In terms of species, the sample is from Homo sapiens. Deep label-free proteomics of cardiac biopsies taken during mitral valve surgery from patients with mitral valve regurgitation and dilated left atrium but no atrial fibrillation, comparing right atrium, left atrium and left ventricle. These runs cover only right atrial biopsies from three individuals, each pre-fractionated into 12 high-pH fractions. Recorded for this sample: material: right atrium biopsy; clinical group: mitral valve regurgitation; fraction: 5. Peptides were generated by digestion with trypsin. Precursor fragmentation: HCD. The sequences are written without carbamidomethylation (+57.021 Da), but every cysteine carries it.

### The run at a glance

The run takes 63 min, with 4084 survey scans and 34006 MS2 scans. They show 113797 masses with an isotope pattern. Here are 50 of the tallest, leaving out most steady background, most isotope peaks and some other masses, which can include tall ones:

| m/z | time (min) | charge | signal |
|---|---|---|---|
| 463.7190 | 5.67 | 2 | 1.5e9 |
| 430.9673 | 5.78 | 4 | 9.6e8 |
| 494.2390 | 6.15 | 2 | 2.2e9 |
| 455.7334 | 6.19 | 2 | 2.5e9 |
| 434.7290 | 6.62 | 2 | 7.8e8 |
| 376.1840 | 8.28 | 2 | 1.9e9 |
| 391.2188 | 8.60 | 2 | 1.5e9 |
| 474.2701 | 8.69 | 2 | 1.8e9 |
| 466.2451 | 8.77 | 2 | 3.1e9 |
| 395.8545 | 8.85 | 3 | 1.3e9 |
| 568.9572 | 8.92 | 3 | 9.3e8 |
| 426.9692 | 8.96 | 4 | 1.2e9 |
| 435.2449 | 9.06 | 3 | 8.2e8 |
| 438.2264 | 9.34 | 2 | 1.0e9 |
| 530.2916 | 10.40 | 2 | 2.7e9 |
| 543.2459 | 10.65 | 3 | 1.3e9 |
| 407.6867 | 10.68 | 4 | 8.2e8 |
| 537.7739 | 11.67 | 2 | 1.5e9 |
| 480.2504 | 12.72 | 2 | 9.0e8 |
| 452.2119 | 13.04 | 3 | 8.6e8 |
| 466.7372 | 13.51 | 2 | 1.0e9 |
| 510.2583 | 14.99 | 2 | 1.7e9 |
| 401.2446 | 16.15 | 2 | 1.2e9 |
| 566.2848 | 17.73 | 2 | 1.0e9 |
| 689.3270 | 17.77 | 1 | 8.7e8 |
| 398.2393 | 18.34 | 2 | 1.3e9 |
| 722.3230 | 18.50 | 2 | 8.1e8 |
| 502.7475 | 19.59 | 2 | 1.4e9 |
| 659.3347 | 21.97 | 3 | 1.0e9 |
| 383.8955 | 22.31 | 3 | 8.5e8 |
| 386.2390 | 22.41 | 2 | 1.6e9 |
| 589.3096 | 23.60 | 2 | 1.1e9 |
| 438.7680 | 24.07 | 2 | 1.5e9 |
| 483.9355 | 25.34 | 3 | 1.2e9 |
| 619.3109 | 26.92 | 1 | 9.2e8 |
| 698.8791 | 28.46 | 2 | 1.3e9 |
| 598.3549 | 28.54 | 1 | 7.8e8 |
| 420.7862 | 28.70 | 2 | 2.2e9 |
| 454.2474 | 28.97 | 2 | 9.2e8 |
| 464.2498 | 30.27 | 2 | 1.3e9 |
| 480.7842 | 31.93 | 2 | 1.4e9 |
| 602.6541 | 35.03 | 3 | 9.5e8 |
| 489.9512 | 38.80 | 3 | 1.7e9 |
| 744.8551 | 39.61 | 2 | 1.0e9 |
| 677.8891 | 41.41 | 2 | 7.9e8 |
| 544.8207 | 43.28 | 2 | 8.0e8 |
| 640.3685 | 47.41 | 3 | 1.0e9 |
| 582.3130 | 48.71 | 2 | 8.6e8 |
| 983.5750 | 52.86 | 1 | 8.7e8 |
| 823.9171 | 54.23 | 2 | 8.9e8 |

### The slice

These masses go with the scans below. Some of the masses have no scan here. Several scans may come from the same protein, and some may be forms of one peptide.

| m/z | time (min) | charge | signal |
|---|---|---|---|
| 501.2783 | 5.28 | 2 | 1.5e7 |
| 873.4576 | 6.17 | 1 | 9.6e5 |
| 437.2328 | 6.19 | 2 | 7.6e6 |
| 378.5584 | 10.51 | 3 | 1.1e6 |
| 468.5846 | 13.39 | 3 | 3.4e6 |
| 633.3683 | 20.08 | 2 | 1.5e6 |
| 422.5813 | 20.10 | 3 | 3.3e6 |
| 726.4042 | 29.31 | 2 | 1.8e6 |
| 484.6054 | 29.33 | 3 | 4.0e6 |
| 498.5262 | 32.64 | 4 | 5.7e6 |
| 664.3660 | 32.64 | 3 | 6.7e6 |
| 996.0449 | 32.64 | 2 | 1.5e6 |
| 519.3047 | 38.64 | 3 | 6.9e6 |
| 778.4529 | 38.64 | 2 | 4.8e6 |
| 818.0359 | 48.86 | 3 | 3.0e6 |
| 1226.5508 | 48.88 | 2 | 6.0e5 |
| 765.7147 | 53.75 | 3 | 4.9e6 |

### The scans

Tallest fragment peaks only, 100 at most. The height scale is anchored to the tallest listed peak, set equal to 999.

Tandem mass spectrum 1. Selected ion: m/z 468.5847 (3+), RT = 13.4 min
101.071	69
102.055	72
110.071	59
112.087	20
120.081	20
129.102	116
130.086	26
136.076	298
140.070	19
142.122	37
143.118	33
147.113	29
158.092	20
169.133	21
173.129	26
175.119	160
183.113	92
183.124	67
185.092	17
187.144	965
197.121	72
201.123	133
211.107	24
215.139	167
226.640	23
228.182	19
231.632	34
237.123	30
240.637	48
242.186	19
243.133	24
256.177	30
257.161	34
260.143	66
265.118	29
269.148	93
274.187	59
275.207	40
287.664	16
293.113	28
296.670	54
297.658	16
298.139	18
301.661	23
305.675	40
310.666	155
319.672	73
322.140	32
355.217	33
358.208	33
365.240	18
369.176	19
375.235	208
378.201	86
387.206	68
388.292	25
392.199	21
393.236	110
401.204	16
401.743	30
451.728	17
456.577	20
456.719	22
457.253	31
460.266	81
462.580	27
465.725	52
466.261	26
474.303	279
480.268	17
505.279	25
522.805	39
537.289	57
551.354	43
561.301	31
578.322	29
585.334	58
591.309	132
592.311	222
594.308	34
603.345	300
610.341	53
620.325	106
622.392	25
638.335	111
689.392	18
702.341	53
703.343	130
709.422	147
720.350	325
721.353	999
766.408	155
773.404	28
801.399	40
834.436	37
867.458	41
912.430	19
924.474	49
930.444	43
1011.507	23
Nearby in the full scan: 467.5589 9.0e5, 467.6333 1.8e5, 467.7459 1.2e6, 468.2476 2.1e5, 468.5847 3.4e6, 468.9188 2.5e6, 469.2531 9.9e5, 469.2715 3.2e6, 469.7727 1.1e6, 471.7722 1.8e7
Top candidate: ETELELKEKER
How sure: moderate
Other candidates: none found
Fragment annotation:
102.06: a1+
112.09: R-NH3 immonium
158.09: y1-NH3+
175.12: y1+
401.74: y6++
457.25: y7-H2O++
462.58: precursor-H2O+++
466.26: y7++
522.81: y8++
561.30: y4+
578.32: y9-H2O++
689.39: y5+

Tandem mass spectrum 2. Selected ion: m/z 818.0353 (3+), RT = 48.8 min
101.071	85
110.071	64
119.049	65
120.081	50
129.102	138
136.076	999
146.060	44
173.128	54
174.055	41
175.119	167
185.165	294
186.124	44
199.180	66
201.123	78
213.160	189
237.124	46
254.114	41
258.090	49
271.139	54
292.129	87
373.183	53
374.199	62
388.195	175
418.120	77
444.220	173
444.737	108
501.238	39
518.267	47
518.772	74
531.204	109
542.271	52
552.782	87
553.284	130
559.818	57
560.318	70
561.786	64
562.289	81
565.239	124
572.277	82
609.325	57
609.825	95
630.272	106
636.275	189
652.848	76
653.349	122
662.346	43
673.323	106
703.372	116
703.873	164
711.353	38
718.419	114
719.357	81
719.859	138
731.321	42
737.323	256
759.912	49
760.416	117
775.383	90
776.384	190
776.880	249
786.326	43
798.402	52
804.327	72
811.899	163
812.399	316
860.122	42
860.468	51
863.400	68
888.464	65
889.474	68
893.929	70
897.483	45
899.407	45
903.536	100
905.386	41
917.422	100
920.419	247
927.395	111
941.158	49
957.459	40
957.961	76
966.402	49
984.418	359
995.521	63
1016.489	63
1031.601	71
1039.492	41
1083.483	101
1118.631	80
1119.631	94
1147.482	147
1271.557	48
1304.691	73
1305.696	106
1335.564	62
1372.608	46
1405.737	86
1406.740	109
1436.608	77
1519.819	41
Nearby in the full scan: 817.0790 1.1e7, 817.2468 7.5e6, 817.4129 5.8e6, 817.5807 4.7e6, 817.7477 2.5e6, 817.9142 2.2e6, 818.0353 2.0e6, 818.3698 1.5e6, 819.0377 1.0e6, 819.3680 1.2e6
Top candidate: LVSSPCCIVTSTYGW(kyn)TANM(ox)ER
How sure: high
Other candidates: none found
Fragment annotation:
136.08: Y immonium
175.12: y1+
185.17: a2+
213.16: b2+
418.12: int PCC
501.24: y4-CH4SO+
531.20: int PCCI
565.24: y4+
572.28: y5-CH4SO+
630.27: int PCCIV
636.28: y5+
673.32: y6-CH4SO+
731.32: int PCCIVT
737.32: y6+
786.33: b7-H2O+
863.40: y7-CH4SO+
899.41: b8-H2O+
917.42: b8+
920.42: y8-CH4SO+
927.40: y7+
966.40: y8-H2O+
984.42: y8+
1016.49: b9+
1083.48: y9-CH4SO+
1147.48: y9+
1271.56: y11-CH4SO+
1335.56: y11+
1372.61: y12-CH4SO+
1436.61: y12+

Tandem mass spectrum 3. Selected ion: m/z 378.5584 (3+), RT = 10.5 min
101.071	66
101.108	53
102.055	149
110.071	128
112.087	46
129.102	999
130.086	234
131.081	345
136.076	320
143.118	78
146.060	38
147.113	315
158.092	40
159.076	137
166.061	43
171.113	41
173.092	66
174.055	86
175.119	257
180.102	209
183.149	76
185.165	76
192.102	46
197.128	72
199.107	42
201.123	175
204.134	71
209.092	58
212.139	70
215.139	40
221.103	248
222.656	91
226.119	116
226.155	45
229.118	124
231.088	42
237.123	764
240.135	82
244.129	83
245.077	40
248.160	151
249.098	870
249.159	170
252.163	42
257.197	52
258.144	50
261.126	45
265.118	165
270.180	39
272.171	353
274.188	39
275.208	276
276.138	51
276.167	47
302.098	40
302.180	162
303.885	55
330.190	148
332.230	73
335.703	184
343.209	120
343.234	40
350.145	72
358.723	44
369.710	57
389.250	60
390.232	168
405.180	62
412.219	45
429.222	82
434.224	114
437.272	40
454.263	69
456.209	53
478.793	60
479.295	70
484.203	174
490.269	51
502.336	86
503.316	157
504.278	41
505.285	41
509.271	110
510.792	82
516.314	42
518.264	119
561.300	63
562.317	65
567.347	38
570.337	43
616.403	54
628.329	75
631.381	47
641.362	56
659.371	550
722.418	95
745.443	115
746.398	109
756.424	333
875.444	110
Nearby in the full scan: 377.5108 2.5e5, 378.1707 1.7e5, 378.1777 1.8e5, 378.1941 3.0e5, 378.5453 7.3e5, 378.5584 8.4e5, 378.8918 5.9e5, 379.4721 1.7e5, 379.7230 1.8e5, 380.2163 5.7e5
Top candidate: LM(ox)KEILDKK
How sure: high
Other candidates: none found
Fragment annotation:
101.11: K immonium
102.06: E immonium
129.10: y1-H2O+
130.09: y1-NH3+
147.11: y1+
197.13: b2-CH4SO+
252.16: y4++
257.20: y2-H2O+
261.13: b2+
275.21: y2+
390.23: y3+
437.27: y7++
454.26: b4-CH4SO+
478.79: y8-CH4SO++
479.30: y8-CH4SO++ isotope
490.27: a4+
503.32: y4+
510.79: y8++
518.26: b4+
567.35: b5-CH4SO+
616.40: y5+
745.44: y6+
Probable co-eluting peptide: SAVEDEGLKGK, charge 3, m/z 378.20; its peaks: b2+ 159.08, y2+ 204.13, b3+ 258.14, y3+ 332.23, y5+ 502.34, y6+ 631.38, y8+ 875.44

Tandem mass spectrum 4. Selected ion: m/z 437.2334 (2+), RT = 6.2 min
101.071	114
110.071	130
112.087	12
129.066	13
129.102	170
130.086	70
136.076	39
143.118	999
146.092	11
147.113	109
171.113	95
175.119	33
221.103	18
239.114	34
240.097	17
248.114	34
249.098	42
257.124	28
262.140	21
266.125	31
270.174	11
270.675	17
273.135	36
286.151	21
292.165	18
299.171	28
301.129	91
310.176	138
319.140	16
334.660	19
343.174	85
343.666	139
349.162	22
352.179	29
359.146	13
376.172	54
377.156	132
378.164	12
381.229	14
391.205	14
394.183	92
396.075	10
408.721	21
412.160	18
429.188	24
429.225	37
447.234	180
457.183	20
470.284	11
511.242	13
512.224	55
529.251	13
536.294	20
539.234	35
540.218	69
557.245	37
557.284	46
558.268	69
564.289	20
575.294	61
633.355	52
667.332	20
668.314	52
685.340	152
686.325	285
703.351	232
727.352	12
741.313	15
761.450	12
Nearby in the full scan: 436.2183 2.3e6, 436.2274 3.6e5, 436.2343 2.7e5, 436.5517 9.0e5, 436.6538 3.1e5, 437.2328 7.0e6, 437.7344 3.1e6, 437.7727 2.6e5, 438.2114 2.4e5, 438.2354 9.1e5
Top candidate: GIQQHYK
How sure: very high
Other candidates: none found
Fragment annotation:
101.07: Q immonium
110.07: H immonium
129.10: y1-H2O+
130.09: y1-NH3+
136.08: Y immonium
143.12: a2+
147.11: y1+
171.11: b2+
257.12: int QQ
266.13: int QH
273.14: int HY-CO
292.17: y2-H2O+
299.17: b3+
301.13: int HY
310.18: y2+
343.67: y5-NH3++
352.18: y5++
394.18: int QQH
408.72: y6++
429.19: int QHY
429.23: y3-H2O+
447.23: y3+
536.29: a5+
557.25: int QQHY
557.28: y4-H2O+
558.27: y4-NH3+
564.29: b5+
575.29: y4+
686.33: y5-NH3+
703.35: y5+
727.35: b6+

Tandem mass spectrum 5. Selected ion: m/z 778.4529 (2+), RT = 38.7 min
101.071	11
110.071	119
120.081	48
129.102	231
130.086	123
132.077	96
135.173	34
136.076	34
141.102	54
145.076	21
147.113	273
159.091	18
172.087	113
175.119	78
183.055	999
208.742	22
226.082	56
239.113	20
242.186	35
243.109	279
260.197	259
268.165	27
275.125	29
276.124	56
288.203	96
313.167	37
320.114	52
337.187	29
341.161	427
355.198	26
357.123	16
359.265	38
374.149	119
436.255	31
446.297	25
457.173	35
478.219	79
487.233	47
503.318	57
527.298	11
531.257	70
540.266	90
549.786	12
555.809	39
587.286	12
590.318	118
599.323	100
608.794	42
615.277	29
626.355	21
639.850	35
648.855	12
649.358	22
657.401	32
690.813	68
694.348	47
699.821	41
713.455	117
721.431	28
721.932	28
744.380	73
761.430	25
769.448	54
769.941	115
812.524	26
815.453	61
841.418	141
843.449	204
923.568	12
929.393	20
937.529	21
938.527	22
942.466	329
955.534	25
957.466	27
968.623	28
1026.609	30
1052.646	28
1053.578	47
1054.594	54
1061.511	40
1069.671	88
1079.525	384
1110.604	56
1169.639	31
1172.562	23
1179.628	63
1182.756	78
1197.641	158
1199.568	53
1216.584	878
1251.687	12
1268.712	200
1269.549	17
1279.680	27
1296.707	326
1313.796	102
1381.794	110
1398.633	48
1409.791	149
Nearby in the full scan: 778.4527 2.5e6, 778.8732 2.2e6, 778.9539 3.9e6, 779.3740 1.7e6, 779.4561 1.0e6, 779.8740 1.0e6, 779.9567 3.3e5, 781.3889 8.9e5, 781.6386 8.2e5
Top candidate: NQMITRVPLGSVIK
How sure: very high
Other candidates: none found
Fragment annotation:
101.07: Q immonium
129.10: y1-H2O+
130.09: y1-NH3+
147.11: y1+
226.08: b2-NH3+
242.19: y2-H2O+
243.11: b2+
260.20: y2+
268.17: int PLG
355.20: int PLGS
357.12: b3-NH3+
359.27: y3+
374.15: b3+
446.30: y4+
487.23: b4+
503.32: y5+
527.30: b9++
555.81: b10++
590.32: b11-H2O++
599.32: b11++
639.85: b12-H2O++
648.86: b12++
657.40: y12++
713.46: y7+
721.43: y13++
721.93: y13++ isotope
744.38: b6+
769.45: precursor-H2O++
769.94: precursor-NH3++
812.52: y8+
815.45: a7+
843.45: b7+
968.62: y9+
1052.65: y10-NH3+
1053.58: b9+
1069.67: y10+
1110.60: b10+
1169.64: a11+
1179.63: b11-H2O+
1182.76: y11+
1197.64: b11+
1268.71: a12+
1279.68: b12-NH3+
1296.71: b12+
1313.80: y12+
1381.79: a13+
1409.79: b13+

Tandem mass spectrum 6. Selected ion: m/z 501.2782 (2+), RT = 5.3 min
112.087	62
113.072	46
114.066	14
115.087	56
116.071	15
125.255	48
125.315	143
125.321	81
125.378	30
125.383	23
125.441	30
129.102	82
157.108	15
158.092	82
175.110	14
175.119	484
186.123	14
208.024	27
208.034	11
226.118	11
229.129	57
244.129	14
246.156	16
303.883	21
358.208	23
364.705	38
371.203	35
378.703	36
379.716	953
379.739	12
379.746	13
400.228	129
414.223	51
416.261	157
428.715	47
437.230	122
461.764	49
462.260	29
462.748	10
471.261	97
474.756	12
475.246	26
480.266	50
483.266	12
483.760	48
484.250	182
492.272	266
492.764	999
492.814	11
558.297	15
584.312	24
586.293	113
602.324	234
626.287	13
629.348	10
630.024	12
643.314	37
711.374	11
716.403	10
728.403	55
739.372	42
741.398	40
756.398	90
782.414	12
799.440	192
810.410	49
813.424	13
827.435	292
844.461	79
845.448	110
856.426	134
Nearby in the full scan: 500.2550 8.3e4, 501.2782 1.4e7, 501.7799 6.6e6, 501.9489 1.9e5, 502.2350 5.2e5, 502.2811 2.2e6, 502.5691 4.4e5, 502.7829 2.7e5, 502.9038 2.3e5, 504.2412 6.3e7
Top candidate: KDRGEGLAR
How sure: very high
Other candidates: none found
Fragment annotation:
112.09: R-NH3 immonium
157.11: y1-H2O+
158.09: y1-NH3+
175.12: y1+
226.12: b2-H2O+
229.13: b4++
244.13: b2+
246.16: y2+
371.20: y7-NH3++
378.70: b7++
379.72: y7++
400.23: b3+
414.22: b8++
416.26: y4+
428.72: y8-NH3++
437.23: y8++
492.27: precursor-H2O++
492.76: precursor-NH3++
558.30: a5+
584.31: y6-H2O+
586.29: b5+
602.32: y6+
626.29: b6-NH3+
643.31: b6+
728.40: a7+
739.37: b7-NH3+
741.40: y7-NH3+
756.40: b7+
799.44: a8+
810.41: b8-NH3+
827.44: b8+
856.43: y8-NH3+

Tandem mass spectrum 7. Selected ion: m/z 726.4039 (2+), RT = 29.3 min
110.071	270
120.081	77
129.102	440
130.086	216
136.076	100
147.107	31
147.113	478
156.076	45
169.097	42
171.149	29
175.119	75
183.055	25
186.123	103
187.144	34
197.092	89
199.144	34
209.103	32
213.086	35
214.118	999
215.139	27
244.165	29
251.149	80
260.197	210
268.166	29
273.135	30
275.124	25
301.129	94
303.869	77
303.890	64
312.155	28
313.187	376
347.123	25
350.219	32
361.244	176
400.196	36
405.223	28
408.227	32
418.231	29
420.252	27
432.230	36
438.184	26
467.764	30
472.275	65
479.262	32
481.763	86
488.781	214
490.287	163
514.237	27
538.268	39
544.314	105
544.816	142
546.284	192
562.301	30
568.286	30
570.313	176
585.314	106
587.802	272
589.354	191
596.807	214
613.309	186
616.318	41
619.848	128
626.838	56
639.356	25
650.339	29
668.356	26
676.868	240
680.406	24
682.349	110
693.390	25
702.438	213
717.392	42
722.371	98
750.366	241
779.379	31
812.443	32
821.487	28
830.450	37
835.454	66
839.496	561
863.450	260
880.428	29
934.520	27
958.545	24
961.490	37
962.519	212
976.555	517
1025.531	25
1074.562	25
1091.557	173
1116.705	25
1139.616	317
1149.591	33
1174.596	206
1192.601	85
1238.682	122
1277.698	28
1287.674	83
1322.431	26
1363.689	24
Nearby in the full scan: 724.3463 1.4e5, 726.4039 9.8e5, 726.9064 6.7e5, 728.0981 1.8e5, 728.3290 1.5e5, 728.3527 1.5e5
Top candidate: VNVYHHLVETLK
How sure: very high
Other candidates: none found
Fragment annotation:
110.07: H immonium
129.10: y1-H2O+
130.09: y1-NH3+
136.08: Y immonium
147.11: y1+
186.12: a2+
187.14: int TL-CO
197.09: b2-NH3+
214.12: b2+
215.14: int TL
251.15: int HL
260.20: y2+
273.14: int YH-CO
275.12: int HH
301.13: int YH
313.19: b3+
350.22: int HLV
361.24: y3+
400.20: int VYH
420.25: y7++
432.23: b7++
438.18: int YHH
472.28: y4-H2O+
479.26: int HLVE
481.76: b8++
488.78: y8++
490.29: y4+
514.24: int NVYH
546.28: b9++
570.31: y9++
585.31: a5+
587.80: b10-H2O++
589.35: y5+
596.81: b10++
613.31: b5+
619.85: y10++
668.36: y11-NH3++
676.87: y11++
702.44: y6+
717.39: precursor-H2O++
722.37: a6+
750.37: b6+
821.49: y7-H2O+
835.45: a7+
839.50: y7+
863.45: b7+
934.52: a8+
958.55: y8-H2O+
962.52: b8+
976.56: y8+
1091.56: b9+
1139.62: y9+
1174.60: b10-H2O+
1192.60: b10+
1238.68: y10+
1287.67: b11-H2O+

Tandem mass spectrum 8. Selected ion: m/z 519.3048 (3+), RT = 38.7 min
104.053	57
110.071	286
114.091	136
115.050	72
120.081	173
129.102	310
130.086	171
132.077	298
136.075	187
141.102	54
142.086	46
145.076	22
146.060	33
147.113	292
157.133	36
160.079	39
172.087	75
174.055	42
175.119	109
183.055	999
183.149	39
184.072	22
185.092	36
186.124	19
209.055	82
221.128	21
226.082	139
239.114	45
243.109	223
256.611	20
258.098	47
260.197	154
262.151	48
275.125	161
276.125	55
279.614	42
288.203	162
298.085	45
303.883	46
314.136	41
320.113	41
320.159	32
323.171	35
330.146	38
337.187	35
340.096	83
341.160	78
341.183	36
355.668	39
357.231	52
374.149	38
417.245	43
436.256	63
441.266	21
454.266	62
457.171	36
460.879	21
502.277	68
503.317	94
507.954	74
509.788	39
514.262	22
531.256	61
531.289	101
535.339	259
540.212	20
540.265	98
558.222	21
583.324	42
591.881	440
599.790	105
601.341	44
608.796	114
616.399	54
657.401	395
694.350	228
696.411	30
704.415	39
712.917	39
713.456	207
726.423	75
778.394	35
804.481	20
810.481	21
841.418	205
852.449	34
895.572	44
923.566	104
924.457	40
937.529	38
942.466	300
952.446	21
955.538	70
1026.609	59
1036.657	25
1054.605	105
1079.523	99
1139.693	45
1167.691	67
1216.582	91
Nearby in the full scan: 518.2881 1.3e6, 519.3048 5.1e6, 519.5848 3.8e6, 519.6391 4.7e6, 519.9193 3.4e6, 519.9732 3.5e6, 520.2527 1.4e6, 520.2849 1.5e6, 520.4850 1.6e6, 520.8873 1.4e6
The same neutral mass as scan 5, at another charge and at about the same time. Shared peaks include scan 5's b2+, b3+, y1+, y2+, y5+, y7+ and y12++.
Top candidate: NQMITRVPLGSVIK
How sure: very high
Other candidates: none found
Fragment annotation:
104.05: M immonium
129.10: y1-H2O+
130.09: y1-NH3+
147.11: y1+
226.08: b2-NH3+
243.11: b2+
260.20: y2+
357.23: y7++
374.15: b3+
454.27: int PLGSV
502.28: int MITR
503.32: y5+
535.34: y10++
591.88: y11++
616.40: y6+
657.40: y12++
712.92: y13-NH3++
713.46: y7+

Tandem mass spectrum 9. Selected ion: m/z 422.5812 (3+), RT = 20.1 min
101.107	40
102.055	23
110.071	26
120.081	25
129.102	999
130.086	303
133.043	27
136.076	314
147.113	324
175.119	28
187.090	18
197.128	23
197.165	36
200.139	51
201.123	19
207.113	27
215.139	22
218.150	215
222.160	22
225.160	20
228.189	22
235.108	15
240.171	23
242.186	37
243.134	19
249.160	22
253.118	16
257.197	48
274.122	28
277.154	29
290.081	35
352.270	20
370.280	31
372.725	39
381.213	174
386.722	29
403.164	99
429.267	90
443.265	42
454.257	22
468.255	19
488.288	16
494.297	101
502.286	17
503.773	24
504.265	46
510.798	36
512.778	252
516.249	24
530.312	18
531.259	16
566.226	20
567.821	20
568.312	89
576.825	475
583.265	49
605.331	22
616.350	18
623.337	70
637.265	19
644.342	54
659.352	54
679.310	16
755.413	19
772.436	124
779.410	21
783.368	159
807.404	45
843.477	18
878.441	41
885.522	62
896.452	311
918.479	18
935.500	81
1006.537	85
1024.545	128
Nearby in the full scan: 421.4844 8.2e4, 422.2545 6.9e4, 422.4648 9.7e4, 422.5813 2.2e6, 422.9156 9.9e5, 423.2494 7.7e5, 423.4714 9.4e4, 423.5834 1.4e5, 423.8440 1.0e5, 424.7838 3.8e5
Top candidate: LKKLCELYAK
How sure: very high
Other candidates: none found
Fragment annotation:
101.11: K immonium
102.06: E immonium
129.10: y1-H2O+
130.09: y1-NH3+
133.04: C(cam) immonium
136.08: Y immonium
147.11: y1+
200.14: y2-H2O+
201.12: y2-NH3+
207.11: int YA-CO
215.14: int EL-CO
218.15: y2+
225.16: b2-NH3+
235.11: int YA
242.19: b2+
243.13: int EL
249.16: int LY-CO
257.20: int KK
274.12: int LC
277.15: int LY
290.08: int CE
352.27: b3-H2O+
370.28: b3+
381.21: y3+
386.72: b6++
403.16: int LCE
443.27: b7++
494.30: y4+
503.77: y8-H2O++
504.27: y8-NH3++
512.78: y8++
516.25: int LCEL
530.31: int KKLC
531.26: int KLCE
566.23: int CELY
567.82: y9-H2O++
568.31: y9-NH3++
576.83: y9++
605.33: y5-H2O+
623.34: y5+
755.41: b6-NH3+
772.44: b6+
783.37: y6+
878.44: y7-H2O+
885.52: b7+
896.45: y7+
1006.54: y8-H2O+
1024.55: y8+

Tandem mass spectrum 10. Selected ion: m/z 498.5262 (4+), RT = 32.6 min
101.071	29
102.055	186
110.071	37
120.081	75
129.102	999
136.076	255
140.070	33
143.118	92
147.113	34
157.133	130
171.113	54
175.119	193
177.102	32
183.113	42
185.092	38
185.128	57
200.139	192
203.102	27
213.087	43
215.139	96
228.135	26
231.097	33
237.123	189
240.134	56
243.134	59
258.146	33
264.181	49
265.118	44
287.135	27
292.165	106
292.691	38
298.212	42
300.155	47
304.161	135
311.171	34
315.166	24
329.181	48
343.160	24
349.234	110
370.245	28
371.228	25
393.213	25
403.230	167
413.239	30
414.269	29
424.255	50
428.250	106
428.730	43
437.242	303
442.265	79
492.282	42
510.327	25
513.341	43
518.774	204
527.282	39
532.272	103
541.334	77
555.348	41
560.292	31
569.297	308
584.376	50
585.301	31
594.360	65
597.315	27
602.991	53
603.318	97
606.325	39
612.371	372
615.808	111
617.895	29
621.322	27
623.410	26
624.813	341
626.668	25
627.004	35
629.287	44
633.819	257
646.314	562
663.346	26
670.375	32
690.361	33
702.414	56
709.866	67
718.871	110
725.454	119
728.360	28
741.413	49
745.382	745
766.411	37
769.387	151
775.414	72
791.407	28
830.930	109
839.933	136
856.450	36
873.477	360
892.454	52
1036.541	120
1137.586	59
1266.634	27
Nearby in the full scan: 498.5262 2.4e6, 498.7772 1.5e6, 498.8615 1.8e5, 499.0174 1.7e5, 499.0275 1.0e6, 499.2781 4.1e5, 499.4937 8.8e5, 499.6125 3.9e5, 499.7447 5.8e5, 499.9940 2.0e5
Top candidate: LAKELGLETYKVNEVER
How sure: very high
Other candidates: none found
Fragment annotation:
102.06: E immonium
136.08: Y immonium
143.12: int LG-CO
157.13: a2+
171.11: int LG
175.12: y1+
185.13: b2+
200.14: int AK
203.10: int ET-CO
213.09: int ET-H2O
215.14: int EL-CO
231.10: int ET
237.12: int TY-CO
240.13: int KE-H2O
243.13: int EL
258.15: int KE
265.12: int TY
287.14: y2-NH3+
292.17: int YK
300.16: int ELG
304.16: y2+
311.17: int AKE-H2O
329.18: int AKE
343.16: int VNE
371.23: int KEL
393.21: int TYK
403.23: y3+
413.24: int ELGL
414.27: a4+
424.26: b4-H2O+
428.25: int KELG
428.73: y7-NH3++
437.24: y7++
442.27: b4+
492.28: int TYKV
518.77: y8++
532.27: y4+
555.35: b5+
560.29: y14+++
569.30: y9++
584.38: a6+
594.36: b6-H2O+
602.99: y15+++
606.33: b16+++
612.37: b6+
624.81: y10-H2O++
626.67: y16+++
627.00: y16+++ isotope
629.29: y5-NH3+
633.82: y10++
646.31: y5+
690.36: y11++
709.87: y12-H2O++
718.87: y12++
725.45: b7+
728.36: y6-NH3+
745.38: y6+
766.41: y13-H2O++
775.41: y13++
830.93: y14-H2O++
839.93: y14++
856.45: y7-NH3+
873.48: y7+
1036.54: y8+
1137.59: y9+
1266.63: y10+

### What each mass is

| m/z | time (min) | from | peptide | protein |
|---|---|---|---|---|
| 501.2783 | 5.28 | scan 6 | KDRGEGLAR | CD34 |
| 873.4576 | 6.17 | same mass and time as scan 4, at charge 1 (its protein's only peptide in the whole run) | GIQQHYK | LYRM9 (rests on one peptide) |
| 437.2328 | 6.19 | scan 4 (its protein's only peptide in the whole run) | GIQQHYK | LYRM9 (rests on one peptide) |
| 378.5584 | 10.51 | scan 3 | LM(ox)KEILDKK | HSP90AB1 (or a close relative) |
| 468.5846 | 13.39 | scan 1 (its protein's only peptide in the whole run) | ETELELKEKER (uncertain) | SEPTIN8, if the peptide is right (rests on one peptide) |
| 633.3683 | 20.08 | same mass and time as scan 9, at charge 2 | LKKLCELYAK | MAOB |
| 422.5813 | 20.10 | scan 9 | LKKLCELYAK | MAOB |
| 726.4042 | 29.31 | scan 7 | VNVYHHLVETLK | GGT5 |
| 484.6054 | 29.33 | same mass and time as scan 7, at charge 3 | VNVYHHLVETLK | GGT5 |
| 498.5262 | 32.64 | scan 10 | LAKELGLETYKVNEVER | MAOB |
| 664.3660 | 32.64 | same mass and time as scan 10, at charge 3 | LAKELGLETYKVNEVER | MAOB |
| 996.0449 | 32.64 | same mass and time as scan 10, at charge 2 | LAKELGLETYKVNEVER | MAOB |
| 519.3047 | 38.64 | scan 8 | NQMITRVPLGSVIK | MAOB |
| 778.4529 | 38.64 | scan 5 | NQMITRVPLGSVIK | MAOB |
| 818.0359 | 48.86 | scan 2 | LVSSPCCIVTSTYGW(kyn)TANM(ox)ER | HSP90AB1 |
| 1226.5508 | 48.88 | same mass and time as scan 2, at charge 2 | LVSSPCCIVTSTYGW(kyn)TANM(ox)ER | HSP90AB1 |
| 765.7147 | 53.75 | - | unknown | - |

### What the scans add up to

- Scans 2 and 3: 2 peptides of Heat shock protein HSP 90-beta (HSP90AB1, P08238). These scans cover residues 566-574 and 584-604 of its 724 residues. 1 of the peptides could also come from a close relative.
- Scans 5, 8, 9 and 10: 3 peptides of Amine oxidase [flavin-containing] B (MAOB, P27338). These scans cover residues 71-87, 283-296 and 361-370 of its 520 residues.